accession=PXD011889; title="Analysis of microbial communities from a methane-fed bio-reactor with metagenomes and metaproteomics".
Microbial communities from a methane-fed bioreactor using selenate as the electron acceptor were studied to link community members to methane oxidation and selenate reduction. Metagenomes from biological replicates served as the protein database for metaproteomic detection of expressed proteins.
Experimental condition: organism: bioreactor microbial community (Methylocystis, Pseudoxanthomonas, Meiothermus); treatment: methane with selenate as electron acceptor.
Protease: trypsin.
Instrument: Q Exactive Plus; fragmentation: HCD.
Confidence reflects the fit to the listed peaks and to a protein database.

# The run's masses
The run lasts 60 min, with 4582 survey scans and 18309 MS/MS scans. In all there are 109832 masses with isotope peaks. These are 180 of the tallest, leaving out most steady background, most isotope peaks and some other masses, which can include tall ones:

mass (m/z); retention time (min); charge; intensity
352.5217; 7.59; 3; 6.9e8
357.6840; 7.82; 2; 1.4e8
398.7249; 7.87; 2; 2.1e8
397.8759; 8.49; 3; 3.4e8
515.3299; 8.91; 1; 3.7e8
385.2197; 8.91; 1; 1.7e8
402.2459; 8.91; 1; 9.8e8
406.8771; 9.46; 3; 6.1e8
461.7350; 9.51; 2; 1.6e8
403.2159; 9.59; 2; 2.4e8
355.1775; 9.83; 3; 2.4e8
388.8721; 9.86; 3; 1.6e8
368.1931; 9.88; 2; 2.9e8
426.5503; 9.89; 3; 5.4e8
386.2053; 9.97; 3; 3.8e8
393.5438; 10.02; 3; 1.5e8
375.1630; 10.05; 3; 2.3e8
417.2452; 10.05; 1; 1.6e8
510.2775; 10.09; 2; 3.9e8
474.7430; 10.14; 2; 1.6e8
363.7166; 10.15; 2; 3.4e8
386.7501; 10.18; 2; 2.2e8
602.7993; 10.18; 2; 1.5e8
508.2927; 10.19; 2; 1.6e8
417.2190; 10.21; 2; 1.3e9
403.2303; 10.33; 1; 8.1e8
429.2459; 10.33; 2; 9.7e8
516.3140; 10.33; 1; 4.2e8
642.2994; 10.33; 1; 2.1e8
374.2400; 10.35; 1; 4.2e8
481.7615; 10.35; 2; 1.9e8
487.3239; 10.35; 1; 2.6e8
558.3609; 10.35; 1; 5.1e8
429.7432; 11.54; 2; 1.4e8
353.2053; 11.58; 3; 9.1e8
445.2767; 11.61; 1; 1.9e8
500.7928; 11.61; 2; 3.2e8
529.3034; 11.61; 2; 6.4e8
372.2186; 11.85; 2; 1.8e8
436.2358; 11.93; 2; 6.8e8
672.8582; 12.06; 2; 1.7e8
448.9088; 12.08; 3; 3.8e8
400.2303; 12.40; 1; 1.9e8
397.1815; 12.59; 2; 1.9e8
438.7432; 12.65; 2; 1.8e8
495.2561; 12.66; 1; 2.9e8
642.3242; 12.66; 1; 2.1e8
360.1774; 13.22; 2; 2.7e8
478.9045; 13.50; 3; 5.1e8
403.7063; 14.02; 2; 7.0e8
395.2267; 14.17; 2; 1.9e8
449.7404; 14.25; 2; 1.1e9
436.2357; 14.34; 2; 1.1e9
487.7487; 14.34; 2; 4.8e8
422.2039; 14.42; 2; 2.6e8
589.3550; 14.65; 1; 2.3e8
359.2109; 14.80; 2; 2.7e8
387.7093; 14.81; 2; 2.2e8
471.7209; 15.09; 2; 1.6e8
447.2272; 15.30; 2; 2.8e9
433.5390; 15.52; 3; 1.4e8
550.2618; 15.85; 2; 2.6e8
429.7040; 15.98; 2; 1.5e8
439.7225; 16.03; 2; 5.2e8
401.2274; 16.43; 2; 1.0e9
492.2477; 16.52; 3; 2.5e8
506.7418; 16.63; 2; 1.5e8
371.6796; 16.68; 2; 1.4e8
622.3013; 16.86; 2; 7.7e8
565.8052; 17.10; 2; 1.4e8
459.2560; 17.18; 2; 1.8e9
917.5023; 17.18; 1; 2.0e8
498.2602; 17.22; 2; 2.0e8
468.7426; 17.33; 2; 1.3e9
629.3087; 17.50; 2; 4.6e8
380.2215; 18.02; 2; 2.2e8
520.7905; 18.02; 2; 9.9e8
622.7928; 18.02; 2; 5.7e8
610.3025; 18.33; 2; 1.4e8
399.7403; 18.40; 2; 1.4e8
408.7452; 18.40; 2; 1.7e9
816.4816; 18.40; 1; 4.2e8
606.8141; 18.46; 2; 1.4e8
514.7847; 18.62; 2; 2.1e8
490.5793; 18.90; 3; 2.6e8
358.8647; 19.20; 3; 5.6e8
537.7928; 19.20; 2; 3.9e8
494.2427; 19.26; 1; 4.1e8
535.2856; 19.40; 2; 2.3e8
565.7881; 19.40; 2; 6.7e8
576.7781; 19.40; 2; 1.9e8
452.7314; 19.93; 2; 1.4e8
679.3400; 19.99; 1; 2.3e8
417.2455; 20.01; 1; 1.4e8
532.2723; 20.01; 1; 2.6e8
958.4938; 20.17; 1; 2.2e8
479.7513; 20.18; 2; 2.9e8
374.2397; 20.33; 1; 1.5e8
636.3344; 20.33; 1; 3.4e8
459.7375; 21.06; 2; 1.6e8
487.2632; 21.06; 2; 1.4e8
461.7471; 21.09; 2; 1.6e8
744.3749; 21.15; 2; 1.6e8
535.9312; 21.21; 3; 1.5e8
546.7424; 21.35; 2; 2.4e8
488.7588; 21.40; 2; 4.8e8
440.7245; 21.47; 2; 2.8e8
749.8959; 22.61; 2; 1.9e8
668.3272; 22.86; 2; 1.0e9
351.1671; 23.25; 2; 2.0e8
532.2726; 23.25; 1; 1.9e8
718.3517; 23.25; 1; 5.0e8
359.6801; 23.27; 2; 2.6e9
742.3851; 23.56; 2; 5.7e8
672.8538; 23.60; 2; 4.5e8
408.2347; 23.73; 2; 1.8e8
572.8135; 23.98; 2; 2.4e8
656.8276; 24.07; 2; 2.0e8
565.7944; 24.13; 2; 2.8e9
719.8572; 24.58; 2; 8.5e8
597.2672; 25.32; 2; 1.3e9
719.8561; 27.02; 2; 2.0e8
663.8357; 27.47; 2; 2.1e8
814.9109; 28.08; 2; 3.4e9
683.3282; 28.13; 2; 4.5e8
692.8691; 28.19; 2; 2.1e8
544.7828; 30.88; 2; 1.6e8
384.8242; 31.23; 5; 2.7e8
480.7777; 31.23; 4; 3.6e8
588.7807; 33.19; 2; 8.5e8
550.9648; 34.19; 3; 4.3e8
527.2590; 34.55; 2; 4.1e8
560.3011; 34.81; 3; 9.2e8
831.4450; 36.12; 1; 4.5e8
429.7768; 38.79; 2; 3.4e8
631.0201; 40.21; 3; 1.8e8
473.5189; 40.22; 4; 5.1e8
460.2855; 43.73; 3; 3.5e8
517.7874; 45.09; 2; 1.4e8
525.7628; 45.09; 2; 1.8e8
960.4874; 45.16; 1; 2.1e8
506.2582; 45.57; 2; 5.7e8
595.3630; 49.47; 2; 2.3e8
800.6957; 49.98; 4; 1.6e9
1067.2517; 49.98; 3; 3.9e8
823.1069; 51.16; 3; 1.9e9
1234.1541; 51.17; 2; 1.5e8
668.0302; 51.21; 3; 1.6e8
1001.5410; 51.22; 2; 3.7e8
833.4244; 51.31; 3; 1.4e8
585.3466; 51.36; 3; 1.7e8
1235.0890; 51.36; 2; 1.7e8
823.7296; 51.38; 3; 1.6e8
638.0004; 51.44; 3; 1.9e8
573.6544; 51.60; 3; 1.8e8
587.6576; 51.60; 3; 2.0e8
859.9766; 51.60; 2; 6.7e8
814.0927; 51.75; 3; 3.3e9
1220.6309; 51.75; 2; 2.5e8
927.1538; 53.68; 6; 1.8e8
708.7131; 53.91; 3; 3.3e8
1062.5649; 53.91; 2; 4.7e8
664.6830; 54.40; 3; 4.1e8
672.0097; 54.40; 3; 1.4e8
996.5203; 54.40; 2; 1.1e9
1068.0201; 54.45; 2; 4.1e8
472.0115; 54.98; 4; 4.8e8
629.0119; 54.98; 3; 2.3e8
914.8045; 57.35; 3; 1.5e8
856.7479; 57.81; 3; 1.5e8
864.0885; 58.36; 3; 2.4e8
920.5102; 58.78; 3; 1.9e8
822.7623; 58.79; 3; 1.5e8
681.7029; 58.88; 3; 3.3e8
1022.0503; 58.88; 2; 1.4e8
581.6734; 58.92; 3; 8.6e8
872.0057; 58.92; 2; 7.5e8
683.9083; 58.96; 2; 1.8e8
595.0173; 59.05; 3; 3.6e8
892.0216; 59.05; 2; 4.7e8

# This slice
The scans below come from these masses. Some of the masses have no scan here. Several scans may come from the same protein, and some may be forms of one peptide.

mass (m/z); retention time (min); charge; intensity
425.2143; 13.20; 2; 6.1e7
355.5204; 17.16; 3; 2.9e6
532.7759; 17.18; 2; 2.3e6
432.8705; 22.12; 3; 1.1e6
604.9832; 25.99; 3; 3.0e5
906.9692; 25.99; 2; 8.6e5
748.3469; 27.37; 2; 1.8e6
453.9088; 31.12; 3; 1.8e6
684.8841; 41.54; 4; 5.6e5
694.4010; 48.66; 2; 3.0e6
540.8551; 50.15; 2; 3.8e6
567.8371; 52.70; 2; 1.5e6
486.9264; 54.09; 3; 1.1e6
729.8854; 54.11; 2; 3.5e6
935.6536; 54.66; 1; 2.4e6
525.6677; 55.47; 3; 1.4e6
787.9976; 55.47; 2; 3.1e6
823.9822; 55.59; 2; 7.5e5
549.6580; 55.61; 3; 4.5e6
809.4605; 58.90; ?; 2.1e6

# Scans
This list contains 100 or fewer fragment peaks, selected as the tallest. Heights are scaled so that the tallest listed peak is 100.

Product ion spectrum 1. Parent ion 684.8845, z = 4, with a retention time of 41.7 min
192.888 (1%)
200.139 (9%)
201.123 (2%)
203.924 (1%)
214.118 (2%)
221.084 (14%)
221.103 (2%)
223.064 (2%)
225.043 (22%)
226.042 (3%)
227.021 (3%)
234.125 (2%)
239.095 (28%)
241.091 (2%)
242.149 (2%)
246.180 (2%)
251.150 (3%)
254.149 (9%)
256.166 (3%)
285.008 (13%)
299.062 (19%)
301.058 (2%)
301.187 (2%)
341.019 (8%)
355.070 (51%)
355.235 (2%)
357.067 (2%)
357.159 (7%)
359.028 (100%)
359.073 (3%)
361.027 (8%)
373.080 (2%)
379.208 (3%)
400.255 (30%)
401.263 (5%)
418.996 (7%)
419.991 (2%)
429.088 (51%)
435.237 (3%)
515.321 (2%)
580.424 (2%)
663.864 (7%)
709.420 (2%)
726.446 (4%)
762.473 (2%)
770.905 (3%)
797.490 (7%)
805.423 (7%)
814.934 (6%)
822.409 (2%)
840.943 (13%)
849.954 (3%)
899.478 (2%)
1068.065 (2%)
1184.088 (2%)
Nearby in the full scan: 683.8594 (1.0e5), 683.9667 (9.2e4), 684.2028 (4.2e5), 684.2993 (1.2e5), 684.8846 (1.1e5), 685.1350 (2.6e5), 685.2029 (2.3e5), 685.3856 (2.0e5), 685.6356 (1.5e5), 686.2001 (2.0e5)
Matched peaks: none
Leading candidate: unknown

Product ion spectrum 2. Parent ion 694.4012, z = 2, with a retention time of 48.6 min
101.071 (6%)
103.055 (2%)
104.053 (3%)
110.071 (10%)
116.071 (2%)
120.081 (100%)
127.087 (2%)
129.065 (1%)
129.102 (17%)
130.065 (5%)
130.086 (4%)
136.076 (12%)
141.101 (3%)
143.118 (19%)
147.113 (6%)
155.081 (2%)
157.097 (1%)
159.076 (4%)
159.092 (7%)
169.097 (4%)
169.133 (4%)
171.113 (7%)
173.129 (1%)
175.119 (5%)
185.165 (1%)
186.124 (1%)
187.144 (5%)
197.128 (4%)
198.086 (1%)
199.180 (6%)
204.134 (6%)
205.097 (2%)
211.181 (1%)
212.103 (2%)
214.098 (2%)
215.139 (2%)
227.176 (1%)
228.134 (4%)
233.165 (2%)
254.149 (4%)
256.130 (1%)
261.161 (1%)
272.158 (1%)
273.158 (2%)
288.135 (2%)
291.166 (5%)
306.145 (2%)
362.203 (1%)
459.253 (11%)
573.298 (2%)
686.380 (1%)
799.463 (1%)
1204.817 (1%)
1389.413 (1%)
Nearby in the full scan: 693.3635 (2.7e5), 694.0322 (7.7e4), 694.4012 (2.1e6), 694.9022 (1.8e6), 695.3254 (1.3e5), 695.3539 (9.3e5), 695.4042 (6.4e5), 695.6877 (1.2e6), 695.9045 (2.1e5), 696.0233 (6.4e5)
Matched peaks: y1 147.113, y2 204.134, y3 291.166, y4 362.203, y5 459.253, y6 573.298, y7 686.380, y8 799.463, b2 171.113, y1-H2O 129.102, y1-NH3 130.086, y2-H2O 186.124, y3-H2O 273.158, a2 143.118, internal PA-CO 141.101, internal GT 159.076, internal PA 169.097, internal TL-CO 187.144, internal TL-H2O 197.128, internal LI-CO 199.180, internal FG 205.097, internal NP 212.103, internal TL 215.139, internal LI 227.176, internal IN 228.134, internal LF-CO 233.165, internal GTL-H2O 254.149, internal PAS 256.130, internal LF 261.161, internal GTL 272.158, internal FGT-H2O 288.135, internal FGT 306.145, imm F 120.081
Leading candidate: GLFGTLIINPASGK
Match probability: 99%
Other possibilities: none
From: Copper oxidase (EHO51_20025, A0A3G8MB86, Methylocystis rosea)

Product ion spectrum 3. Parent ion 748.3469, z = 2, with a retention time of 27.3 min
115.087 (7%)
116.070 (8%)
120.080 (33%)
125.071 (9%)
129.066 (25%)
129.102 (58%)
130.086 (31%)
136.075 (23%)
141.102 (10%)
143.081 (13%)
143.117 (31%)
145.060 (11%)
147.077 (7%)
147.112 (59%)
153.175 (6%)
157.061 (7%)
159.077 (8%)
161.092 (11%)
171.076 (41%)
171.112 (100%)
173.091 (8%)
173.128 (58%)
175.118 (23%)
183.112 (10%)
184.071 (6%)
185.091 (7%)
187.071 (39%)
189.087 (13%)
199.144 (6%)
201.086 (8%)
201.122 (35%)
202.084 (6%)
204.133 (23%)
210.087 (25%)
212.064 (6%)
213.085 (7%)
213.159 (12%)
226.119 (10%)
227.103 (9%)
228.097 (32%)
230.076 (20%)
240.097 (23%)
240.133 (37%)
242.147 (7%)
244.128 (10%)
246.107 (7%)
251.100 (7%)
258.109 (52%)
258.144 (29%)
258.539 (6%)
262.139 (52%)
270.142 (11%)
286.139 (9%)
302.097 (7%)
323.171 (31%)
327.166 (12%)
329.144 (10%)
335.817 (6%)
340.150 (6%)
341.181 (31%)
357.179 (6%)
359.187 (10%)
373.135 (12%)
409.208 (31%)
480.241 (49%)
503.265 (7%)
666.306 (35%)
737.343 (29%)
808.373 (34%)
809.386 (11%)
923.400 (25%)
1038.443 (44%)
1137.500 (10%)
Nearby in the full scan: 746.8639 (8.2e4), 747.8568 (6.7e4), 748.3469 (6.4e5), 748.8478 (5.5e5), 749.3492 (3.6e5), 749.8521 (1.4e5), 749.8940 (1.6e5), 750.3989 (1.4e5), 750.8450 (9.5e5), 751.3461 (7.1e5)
Matched peaks: y1 147.112, y2 262.139, y3 409.208, y4 480.241, y6 666.306, y7 737.343, y8 808.373, y9 923.400, y10 1038.443, y11 1137.500, b2 171.112, b3 258.144, b4 359.187, y1-H2O 129.102, y1-NH3 130.086, y2-H2O 244.128, b3-H2O 240.133, b4-H2O 341.181, a2 143.117, internal AA-CO 115.087, internal AG 129.066, internal AA 143.081, internal GS 145.060, internal DA-CO 159.077, internal ST-CO 161.092, internal ST-H2O 171.076, internal EA-CO 173.091, internal TV-CO 173.128, internal TV-H2O 183.112, internal DA 187.071, internal ST 189.087, internal EA 201.086, internal TV 201.122, internal GST-H2O 228.097, internal GST 246.107, internal DAA 258.109, internal DDA 302.097, internal AAGE 329.144, internal DDAA 373.135, imm F 120.080
Leading candidate: LGSTVDDAAGEAFDK
Match probability: 99%
Other possibilities: none
From: tRNA N6-adenosine threonylcarbamoyltransferase (tsaD, A0ABX6EF73, Methylocystis rosea)

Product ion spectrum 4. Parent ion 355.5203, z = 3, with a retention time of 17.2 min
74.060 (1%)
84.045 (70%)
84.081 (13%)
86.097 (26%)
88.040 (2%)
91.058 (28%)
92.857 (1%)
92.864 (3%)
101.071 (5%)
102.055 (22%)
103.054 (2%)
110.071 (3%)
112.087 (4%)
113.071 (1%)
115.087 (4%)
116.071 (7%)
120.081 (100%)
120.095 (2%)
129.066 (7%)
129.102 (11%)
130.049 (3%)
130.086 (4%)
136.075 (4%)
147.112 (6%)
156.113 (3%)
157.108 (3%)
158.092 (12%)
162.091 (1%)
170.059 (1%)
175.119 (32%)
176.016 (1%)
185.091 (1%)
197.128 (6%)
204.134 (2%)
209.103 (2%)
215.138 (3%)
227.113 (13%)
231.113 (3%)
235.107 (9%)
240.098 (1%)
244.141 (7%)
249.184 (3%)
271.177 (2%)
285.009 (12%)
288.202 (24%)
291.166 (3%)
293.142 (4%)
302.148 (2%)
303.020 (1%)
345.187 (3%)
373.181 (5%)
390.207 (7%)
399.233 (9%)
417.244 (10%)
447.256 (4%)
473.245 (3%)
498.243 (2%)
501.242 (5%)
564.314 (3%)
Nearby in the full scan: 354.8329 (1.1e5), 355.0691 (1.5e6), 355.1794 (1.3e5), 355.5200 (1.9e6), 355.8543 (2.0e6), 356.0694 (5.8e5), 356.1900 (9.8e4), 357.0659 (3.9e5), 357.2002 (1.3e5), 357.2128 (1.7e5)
Matched peaks: y1 175.119, y2 288.202, y3 417.244, y4 564.314, b2 244.141, b3 373.181, b4 501.242, y1-H2O 157.108, y1-NH3 158.092, y2-NH3 271.177, y3-H2O 399.233, b2-NH3 227.113, a3 345.187, a4 473.245, imm E-H2O 84.045, imm L/I 86.097, imm Q 101.071, imm E 102.055, imm R-NH3 112.087, imm F 120.081
Leading candidate: SREQFEIR
Match probability: 99%
Other possibilities: none
From: Small ribosomal subunit protein uS10 (rpsJ, A0A9W6GX15, Methylocystis echinoides)

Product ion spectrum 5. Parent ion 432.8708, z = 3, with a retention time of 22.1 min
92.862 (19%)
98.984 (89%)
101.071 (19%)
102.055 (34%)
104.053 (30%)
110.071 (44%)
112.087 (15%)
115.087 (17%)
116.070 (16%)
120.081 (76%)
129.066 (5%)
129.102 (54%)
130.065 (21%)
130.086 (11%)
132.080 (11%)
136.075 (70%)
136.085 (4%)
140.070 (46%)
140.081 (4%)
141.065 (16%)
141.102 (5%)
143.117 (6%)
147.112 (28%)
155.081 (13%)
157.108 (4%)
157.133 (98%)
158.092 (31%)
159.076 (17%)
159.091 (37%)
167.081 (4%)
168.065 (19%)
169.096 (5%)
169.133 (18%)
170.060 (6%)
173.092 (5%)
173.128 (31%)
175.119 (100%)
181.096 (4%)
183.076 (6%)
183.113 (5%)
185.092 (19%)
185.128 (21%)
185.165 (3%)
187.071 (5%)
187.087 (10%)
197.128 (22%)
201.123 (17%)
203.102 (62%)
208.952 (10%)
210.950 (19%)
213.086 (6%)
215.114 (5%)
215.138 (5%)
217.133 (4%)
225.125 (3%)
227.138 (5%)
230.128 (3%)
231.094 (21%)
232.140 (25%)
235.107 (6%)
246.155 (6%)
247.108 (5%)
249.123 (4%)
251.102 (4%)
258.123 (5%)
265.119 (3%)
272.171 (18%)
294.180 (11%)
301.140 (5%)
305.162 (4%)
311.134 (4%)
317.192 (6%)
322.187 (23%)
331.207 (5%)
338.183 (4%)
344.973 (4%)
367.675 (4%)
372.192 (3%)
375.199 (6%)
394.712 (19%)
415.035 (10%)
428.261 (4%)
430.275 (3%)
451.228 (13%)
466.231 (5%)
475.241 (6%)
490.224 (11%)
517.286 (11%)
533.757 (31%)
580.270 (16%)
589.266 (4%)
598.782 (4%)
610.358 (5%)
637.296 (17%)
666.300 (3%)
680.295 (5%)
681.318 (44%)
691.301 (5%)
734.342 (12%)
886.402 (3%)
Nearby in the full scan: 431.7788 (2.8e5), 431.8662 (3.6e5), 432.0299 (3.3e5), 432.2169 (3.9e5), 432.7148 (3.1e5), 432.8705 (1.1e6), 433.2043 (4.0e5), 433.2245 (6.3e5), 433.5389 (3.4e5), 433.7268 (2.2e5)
Matched peaks: y1 175.119, y2 232.140, y3 331.207, y4 517.286, y6^2 394.712, y8^2 533.757, b2 231.094, y1-H2O 157.108, y1-NH3 158.092, y2-NH3 215.114, y9-H2O^2 589.266, b2-H2O 213.086, a2 203.102, imm E 102.055, imm R-NH3 112.087, imm Y 136.075, imm W 159.091
Leading candidate: TEYDRDWVGR
Match probability: 99%
Other possibilities: none
From: Long-chain fatty acid transport protein (EA660_15580, A0A4V2HCQ7, Pseudoxanthomonas winnipegensis)

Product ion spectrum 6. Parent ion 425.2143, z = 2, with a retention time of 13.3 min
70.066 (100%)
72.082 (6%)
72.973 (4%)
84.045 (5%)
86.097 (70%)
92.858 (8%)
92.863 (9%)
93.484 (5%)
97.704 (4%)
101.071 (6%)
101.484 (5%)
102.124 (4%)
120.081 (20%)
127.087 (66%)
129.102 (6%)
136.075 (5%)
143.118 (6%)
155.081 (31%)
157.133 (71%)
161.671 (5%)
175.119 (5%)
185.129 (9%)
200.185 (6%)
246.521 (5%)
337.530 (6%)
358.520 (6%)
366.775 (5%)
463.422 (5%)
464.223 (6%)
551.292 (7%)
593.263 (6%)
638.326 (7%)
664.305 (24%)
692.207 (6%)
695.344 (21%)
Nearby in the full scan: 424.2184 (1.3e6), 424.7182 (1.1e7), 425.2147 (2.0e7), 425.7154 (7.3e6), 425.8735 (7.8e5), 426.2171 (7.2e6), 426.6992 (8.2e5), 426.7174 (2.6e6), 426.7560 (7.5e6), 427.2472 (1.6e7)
Matched peaks: y1 175.119, y5 551.292, y6 638.326, y7 695.344, b2 155.081, a2 127.087, imm P 70.066, imm F 120.081
Leading candidate: GPGSTFAGR
Match probability: 95%
Other possibilities: none
From: TonB-dependent receptor plug domain-containing protein (F7D13_08010, A0ABX6ELA2, Methylocystis rosea)

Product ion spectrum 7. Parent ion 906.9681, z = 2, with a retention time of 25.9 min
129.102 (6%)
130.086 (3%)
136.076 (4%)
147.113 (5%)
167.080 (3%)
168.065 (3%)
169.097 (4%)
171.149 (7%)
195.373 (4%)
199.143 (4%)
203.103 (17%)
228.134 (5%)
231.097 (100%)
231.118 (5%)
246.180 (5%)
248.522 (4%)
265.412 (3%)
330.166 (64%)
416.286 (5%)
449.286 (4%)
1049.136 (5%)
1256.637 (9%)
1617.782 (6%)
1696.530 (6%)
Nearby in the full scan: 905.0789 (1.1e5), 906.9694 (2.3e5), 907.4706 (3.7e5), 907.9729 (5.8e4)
Matched peaks: y1 147.113, y2 246.180, y4 416.286, y12 1256.637, b2 231.097, b3 330.166, y1-H2O 129.102, y1-NH3 130.086, a2 203.103, internal PA 169.097, internal VV-CO 171.149, internal VV 199.143, internal VQ 228.134
Leading candidate: TEVVQPAEQQSAEGLVK
Match probability: 85%
Other possibilities: something else (15%)
From: Efflux RND transporter periplasmic adaptor subunit (EHO51_18865, A0A3G8MA66, Methylocystis rosea)

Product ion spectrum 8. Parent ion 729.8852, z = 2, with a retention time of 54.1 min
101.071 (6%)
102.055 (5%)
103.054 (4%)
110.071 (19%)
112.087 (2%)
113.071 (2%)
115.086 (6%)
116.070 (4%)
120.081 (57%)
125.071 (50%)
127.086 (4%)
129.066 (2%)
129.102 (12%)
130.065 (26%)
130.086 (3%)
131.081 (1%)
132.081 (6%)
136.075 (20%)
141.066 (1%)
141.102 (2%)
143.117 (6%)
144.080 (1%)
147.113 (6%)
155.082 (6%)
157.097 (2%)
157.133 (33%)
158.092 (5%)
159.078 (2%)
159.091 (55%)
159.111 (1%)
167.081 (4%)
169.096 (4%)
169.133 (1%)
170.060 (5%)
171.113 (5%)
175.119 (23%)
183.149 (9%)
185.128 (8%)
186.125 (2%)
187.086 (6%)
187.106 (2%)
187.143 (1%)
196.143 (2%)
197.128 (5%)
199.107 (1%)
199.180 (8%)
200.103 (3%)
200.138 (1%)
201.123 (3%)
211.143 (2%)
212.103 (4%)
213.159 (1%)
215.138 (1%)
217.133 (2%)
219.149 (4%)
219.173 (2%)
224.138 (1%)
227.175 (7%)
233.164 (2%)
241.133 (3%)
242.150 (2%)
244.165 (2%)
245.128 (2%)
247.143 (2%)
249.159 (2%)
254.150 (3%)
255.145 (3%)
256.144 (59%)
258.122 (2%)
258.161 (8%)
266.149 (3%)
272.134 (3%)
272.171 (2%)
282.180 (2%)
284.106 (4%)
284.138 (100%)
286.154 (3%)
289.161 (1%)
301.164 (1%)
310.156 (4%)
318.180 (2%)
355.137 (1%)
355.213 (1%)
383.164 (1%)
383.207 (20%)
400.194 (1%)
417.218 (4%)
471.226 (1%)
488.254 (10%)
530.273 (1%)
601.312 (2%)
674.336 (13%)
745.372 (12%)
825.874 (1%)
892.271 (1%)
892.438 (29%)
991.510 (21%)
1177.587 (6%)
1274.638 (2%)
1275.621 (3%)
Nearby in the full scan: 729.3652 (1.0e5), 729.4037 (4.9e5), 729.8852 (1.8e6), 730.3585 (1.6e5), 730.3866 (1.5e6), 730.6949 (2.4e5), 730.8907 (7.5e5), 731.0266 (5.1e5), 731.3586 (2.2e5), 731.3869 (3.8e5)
Matched peaks: y1 175.119, y2 289.161, y3 417.218, y4 488.254, y5 674.336, y6 745.372, y7 892.438, y8 991.510, y9 1177.587, y10 1274.638, b2 185.128, b3 282.180, y1-NH3 158.092, y2-NH3 272.134, y3-NH3 400.194, y4-NH3 471.226, a2 157.133, internal VFA 318.180, internal PWV 383.207, internal PWVF 530.273, internal PWVFA 601.312, imm Q 101.071, imm R-NH3 112.087, imm F 120.081, imm W 159.091
Leading candidate: AIPWVFAWAQNR
Match probability: 99%
Other possibilities: none
From: Phosphoenolpyruvate carboxylase (ppc, A0A9W6LTG9, Methylocystis echinoides)

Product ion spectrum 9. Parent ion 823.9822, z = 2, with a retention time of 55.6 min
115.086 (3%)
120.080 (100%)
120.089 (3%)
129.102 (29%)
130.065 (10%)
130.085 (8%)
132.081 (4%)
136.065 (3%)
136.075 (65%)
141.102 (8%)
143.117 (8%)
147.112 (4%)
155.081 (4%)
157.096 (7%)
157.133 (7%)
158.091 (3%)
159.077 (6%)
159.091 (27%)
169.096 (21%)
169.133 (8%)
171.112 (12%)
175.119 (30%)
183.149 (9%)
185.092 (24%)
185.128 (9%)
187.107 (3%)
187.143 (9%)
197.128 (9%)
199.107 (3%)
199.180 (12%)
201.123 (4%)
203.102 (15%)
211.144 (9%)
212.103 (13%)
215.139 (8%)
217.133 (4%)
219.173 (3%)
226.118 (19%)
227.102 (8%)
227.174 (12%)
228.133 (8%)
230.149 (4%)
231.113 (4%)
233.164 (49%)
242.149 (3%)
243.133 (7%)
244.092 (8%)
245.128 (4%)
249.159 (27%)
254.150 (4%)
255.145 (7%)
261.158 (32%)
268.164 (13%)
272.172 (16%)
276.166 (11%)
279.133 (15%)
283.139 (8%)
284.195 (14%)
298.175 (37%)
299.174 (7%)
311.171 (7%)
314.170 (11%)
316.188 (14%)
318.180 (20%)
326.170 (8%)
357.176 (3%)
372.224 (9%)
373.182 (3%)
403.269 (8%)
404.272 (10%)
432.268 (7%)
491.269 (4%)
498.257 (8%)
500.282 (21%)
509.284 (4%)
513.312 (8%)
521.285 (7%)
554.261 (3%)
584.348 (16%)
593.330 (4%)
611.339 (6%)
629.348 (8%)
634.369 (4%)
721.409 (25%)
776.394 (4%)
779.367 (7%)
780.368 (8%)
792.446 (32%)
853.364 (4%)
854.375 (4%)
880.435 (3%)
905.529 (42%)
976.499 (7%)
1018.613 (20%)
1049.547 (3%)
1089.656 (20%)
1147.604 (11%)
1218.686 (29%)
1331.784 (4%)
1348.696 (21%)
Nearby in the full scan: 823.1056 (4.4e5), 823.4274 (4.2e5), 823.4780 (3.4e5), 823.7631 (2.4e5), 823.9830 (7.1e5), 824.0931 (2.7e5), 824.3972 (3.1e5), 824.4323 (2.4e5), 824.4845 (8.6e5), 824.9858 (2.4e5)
Matched peaks: y1 175.119, y2 272.172, y5 513.312, y6 584.348, y7 721.409, y8 792.446, y9 905.529, y10 1018.613, y11 1089.656, y12 1218.686, y13 1331.784, b2 203.102, b3 316.188, b6 629.348, y1-NH3 158.091, y2-NH3 255.145, b2-H2O 185.092, b3-H2O 298.175, b6-H2O 611.339, internal GAI 242.149, internal LEA 314.170
Leading candidate: TTLLEAILAHAGAIPR
Match probability: 99%
Other possibilities: none
From: Elongation factor G (F7D13_04020, A0ABX6EEM7, Methylocystis rosea)

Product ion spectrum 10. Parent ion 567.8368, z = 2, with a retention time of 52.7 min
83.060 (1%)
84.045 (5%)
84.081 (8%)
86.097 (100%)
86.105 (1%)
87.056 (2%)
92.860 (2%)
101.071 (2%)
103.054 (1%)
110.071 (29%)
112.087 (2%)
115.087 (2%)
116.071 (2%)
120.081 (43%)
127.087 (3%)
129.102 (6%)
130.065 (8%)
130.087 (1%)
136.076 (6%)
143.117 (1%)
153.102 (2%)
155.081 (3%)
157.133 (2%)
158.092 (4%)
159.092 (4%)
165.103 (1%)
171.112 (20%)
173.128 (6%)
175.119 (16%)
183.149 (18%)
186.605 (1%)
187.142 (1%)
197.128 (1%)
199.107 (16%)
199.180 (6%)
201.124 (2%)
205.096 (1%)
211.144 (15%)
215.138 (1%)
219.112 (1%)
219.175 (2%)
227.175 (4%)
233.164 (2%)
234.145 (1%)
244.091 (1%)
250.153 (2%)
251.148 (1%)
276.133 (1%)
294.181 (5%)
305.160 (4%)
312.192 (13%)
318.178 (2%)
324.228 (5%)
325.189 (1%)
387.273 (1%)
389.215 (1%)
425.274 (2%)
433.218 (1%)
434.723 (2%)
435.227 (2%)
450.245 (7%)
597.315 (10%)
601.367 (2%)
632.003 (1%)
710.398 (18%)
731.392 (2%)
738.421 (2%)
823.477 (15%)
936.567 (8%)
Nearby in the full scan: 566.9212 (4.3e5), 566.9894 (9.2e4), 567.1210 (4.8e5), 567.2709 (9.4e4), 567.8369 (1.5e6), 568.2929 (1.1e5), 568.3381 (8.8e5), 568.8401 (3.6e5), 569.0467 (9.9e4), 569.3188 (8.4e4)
Matched peaks: y1 175.119, y4 450.245, y5 597.315, y6 710.398, y7 823.477, y8 936.567, b2 199.107, b3 312.192, b4 425.274, y1-NH3 158.092, y2-NH3 305.160, y4-NH3 433.218, b3-H2O 294.181, a2 171.112, internal PL-CO 183.149, internal LL-CO 199.180, internal FG 205.096, internal PL 211.144, internal AF 219.112, internal LL 227.175, internal FGA 276.133, internal LFG 318.178, internal PLL 324.228, internal LFGA 389.215, imm L/I 86.097, imm R-NH3 112.087, imm F 120.081
Leading candidate: TPLLLFGAFR
Match probability: 99%
Other possibilities: none
From: Aminodeoxychorismate synthase component I (LMG27198_12190, A0A9W6LR99, Methylocystis echinoides)

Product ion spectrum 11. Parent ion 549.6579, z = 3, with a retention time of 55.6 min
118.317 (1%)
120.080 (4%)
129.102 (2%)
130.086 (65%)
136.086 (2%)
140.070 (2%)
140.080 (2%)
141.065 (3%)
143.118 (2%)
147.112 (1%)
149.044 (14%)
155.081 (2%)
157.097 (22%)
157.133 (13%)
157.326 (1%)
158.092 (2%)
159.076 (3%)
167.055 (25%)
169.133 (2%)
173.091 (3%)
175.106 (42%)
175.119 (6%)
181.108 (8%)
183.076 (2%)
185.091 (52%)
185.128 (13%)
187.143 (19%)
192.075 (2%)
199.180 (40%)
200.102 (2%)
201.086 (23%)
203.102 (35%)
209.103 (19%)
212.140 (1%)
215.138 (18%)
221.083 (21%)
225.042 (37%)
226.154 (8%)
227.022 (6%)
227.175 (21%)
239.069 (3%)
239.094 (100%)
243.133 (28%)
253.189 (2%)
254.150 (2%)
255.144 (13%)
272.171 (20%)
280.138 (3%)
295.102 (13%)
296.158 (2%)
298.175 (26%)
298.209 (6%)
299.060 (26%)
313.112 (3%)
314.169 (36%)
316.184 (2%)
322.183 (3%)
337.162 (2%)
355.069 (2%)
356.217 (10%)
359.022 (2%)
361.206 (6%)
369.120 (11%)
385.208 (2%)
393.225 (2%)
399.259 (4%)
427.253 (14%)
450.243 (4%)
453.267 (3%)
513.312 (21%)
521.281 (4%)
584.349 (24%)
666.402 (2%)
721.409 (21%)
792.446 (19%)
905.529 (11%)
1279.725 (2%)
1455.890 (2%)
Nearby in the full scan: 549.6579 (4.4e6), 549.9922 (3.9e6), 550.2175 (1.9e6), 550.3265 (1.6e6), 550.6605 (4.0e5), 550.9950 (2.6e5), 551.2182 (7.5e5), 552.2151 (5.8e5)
The same neutral mass as scan 9, in a different charge state and at about the same time. Shared peaks include scan 9's b3, y1, y2, y5, y6, y7, y8 and y9.
Matched peaks: y1 175.119, y2 272.171, y5 513.312, y6 584.349, y7 721.409, y7^2 361.206, y8 792.446, y9 905.529, y9^2 453.267, b2 203.102, b3 316.184, y1-NH3 158.092, y2-NH3 255.144, b2-H2O 185.091, b3-H2O 298.175, a2 175.106, internal AGA 200.102, internal AHA 280.138, internal LEA-H2O 296.158, internal AIL 298.209, internal LEA 314.169, internal LAH 322.183, internal AHAG 337.162, internal LLE 356.217, internal LAHA 393.225, internal LLEA 427.253
Leading candidate: TTLLEAILAHAGAIPR
Match probability: 99%
Other possibilities: none
From: Elongation factor G (F7D13_04020, A0ABX6EEM7, Methylocystis rosea)

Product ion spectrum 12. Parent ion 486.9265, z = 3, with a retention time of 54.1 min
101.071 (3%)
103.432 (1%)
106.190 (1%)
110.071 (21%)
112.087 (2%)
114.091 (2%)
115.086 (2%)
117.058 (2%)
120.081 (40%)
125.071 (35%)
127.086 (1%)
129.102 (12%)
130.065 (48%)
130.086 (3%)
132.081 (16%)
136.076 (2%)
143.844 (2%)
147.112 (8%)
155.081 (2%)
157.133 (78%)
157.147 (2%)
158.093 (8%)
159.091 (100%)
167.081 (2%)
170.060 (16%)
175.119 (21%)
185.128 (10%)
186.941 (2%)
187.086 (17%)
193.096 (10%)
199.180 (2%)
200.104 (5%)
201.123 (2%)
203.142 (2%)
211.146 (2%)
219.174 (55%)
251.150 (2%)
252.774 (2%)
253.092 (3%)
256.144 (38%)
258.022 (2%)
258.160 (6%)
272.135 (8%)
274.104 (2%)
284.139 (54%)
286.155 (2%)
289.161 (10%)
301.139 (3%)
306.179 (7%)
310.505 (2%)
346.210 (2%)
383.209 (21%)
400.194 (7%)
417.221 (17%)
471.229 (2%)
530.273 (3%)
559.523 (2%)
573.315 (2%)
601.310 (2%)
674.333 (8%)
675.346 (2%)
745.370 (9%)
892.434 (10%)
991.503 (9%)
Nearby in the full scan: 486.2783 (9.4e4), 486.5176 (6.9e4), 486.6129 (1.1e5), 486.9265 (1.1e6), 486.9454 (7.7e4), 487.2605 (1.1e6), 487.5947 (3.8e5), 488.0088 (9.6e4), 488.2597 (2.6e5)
Same neutral mass as scan 8, at another charge and at about the same time. The peaks in common include that scan's b2, y1, y2, y3, y5, y6, y7 and y8.
Matched peaks: y1 175.119, y2 289.161, y3 417.221, y5 674.333, y6 745.370, y7 892.434, y8 991.503, b2 185.128, y1-NH3 158.093, y2-NH3 272.135, y3-NH3 400.194, y4-NH3 471.229, a2 157.133, internal AQ 200.104, internal PW-CO 256.144, internal WV-CO 258.160, internal PW 284.139, internal WV 286.155, internal PWV 383.209, internal PWVF 530.273, internal PWVFA 601.310, imm Q 101.071, imm R-NH3 112.087, imm F 120.081, imm W 159.091
Leading candidate: AIPWVFAWAQNR
Match probability: 99%
Other possibilities: none
From: Phosphoenolpyruvate carboxylase (ppc, A0A9W6LTG9, Methylocystis echinoides)

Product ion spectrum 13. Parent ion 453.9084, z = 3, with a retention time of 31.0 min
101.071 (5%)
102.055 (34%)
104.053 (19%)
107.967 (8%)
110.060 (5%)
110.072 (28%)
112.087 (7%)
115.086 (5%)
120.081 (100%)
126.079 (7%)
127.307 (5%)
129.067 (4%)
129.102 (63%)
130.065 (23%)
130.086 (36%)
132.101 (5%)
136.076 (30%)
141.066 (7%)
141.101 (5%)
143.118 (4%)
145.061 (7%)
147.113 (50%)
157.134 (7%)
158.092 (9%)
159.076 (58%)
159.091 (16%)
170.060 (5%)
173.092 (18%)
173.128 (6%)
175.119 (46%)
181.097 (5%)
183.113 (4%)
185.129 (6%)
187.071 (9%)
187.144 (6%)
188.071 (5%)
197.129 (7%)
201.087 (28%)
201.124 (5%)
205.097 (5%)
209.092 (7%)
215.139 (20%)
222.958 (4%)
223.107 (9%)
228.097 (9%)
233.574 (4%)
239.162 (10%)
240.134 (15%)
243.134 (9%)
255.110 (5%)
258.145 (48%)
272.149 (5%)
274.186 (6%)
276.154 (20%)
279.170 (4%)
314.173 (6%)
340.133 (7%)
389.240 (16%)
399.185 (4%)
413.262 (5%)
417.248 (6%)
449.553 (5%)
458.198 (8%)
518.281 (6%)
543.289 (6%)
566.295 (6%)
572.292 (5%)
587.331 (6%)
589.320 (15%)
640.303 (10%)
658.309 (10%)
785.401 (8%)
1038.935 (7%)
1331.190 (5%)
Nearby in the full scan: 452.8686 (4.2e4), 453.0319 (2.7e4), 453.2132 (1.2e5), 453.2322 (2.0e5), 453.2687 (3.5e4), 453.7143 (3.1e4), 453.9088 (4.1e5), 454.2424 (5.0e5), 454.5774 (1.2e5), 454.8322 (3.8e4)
Matched peaks: y1 147.113, y2 276.154, y3 389.240, y4 518.281, y5 589.320, y10^2 587.331, b2 187.071, b4 458.198, b6 658.309, y1-H2O 129.102, y1-NH3 130.086, y2-H2O 258.145, y5-NH3 572.292, b6-H2O 640.303, a2 159.076, internal LAE 314.173, imm E 102.055, imm R-NH3 112.087
Leading candidate: DADRLSLAEIEK
Match probability: 99%
Other possibilities: none
From: Dihydrolipoyllysine-residue succinyltransferase component of 2-oxoglutarate dehydrogenase complex (odhB, A0ABX6EHD8, Methylocystis rosea)

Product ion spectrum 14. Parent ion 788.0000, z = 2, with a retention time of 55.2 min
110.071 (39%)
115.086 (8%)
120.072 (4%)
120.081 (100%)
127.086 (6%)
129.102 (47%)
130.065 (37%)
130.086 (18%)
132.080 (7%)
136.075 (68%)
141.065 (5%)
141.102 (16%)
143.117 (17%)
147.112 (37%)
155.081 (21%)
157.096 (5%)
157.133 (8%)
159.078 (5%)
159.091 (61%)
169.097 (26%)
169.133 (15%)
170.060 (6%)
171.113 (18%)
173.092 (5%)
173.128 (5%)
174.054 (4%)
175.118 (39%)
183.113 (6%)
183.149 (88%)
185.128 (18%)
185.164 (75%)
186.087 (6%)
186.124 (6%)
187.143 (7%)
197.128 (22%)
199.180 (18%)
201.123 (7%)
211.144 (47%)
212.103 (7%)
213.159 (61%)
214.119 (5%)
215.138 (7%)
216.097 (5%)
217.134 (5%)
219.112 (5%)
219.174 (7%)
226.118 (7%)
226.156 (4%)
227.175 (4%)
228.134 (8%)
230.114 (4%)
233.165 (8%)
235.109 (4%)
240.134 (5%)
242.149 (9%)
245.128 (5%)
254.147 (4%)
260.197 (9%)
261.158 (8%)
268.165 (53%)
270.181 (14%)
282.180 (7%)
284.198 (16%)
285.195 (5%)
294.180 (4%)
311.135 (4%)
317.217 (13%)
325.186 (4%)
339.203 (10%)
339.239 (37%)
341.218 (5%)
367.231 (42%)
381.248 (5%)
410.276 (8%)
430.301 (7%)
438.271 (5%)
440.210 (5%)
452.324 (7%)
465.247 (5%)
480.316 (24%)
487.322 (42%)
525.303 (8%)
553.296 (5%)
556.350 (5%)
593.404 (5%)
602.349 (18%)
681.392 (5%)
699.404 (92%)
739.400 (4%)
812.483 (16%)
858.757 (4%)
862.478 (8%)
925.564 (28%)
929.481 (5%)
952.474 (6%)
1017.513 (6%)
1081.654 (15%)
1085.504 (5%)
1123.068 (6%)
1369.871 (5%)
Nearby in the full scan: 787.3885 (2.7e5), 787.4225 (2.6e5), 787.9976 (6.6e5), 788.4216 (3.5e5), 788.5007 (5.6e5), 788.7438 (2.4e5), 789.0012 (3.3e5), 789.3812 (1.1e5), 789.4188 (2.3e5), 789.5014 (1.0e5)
Matched peaks: y1 147.112, y2 260.197, y3 317.217, y4 430.301, y5 487.322, y6 602.349, y7 699.404, y8 812.483, y9 925.564, y11 1081.654, b2 213.159, b3 284.198, b4 381.248, y1-H2O 129.102, y1-NH3 130.086, a2 185.164, internal GLG 228.134, internal PLG 268.165, internal LGV 270.181, internal IAP 282.180, internal APLG 339.203, internal GLGL 341.218, internal PLGV 367.231, internal PN(deam)GLG 440.210, internal PLGVL 480.316, internal PN(deam)GLGL 553.296, internal PLGVLL 593.404
Leading candidate: VIAPLGVLLPN(deam)GLGLK
Match probability: 99%
Other possibilities: none
From: Invasion associated locus B family protein (LMG27198_34450, A0A9W6GWM9, Methylocystis echinoides)

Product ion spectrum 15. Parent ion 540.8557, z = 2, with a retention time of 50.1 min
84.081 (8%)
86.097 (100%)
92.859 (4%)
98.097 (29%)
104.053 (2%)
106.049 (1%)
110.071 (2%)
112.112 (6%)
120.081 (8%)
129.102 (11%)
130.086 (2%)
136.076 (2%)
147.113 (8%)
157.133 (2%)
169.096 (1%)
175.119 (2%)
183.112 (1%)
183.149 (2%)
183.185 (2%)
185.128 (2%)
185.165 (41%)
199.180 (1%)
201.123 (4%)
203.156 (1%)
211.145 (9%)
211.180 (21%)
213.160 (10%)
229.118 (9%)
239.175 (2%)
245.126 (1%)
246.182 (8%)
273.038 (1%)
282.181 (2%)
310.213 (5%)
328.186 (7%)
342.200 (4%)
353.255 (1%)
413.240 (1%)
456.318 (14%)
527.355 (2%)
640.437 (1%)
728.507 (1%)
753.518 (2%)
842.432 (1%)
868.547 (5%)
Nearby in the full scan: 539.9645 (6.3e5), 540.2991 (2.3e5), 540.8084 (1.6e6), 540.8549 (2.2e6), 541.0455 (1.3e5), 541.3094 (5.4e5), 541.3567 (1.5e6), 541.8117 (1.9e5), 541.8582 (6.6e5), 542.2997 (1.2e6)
Matched peaks: y1 147.113, y2 246.182, y4 456.318, y5 527.355, y6 640.437, y7 753.518, y8 868.547, b2 213.160, b3 328.186, y1-H2O 129.102, y1-NH3 130.086, a2 185.165, internal LA-CO 157.133, internal AP 169.096, internal PL-CO 183.149, internal LA 185.128, internal ID-CO 201.123, internal PL 211.145, internal ID 229.118, internal LAP 282.181, internal PLV 310.213, internal IDL 342.200, internal DLLA 413.240, imm K-NH3 84.081, imm L/I 86.097
Leading candidate: VIDLLAPLVK
Match probability: 99%
Other possibilities: none
From: AAA+ ATPase domain-containing protein (LMG27198_41390, A0A9W6GY52, Methylocystis echinoides)

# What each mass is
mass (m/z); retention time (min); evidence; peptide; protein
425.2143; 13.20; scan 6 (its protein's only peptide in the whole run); GPGSTFAGR; TonB-dependent receptor plug domain-containing protein (A0ABX6ELA2) (rests on one peptide)
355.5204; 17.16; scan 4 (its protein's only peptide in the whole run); SREQFEIR; rpsJ (rests on one peptide)
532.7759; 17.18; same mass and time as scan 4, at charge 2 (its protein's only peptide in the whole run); SREQFEIR; rpsJ (rests on one peptide)
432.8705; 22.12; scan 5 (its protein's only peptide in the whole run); TEYDRDWVGR; Long-chain fatty acid transport protein (A0A4V2HCQ7) (rests on one peptide)
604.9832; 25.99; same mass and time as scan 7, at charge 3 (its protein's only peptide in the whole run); TEVVQPAEQQSAEGLVK; Efflux RND transporter periplasmic adaptor subunit (A0A3G8MA66) (rests on one peptide)
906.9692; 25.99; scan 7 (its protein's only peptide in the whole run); TEVVQPAEQQSAEGLVK; Efflux RND transporter periplasmic adaptor subunit (A0A3G8MA66) (rests on one peptide)
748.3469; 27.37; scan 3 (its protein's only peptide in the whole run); LGSTVDDAAGEAFDK; tsaD (rests on one peptide)
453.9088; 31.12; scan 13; DADRLSLAEIEK; odhB
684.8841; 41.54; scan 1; unassigned; -
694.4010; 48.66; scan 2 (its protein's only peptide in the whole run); GLFGTLIINPASGK; Copper oxidase (A0A3G8MB86) (rests on one peptide)
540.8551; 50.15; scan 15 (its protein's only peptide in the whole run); VIDLLAPLVK; AAA+ ATPase domain-containing protein (A0A9W6GY52) (rests on one peptide)
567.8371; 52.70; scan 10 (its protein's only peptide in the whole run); TPLLLFGAFR; Aminodeoxychorismate synthase component I (A0A9W6LR99) (rests on one peptide)
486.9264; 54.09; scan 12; AIPWVFAWAQNR; ppc
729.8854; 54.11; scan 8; AIPWVFAWAQNR; ppc
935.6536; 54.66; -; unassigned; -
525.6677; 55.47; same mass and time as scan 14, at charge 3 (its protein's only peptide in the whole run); VIAPLGVLLPN(deam)GLGLK; Invasion associated locus B family protein (A0A9W6GWM9) (rests on one peptide)
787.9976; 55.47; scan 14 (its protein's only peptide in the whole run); VIAPLGVLLPN(deam)GLGLK; Invasion associated locus B family protein (A0A9W6GWM9) (rests on one peptide)
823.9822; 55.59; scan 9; TTLLEAILAHAGAIPR; Elongation factor G (A0ABX6EEM7)
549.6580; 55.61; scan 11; TTLLEAILAHAGAIPR; Elongation factor G (A0ABX6EEM7)
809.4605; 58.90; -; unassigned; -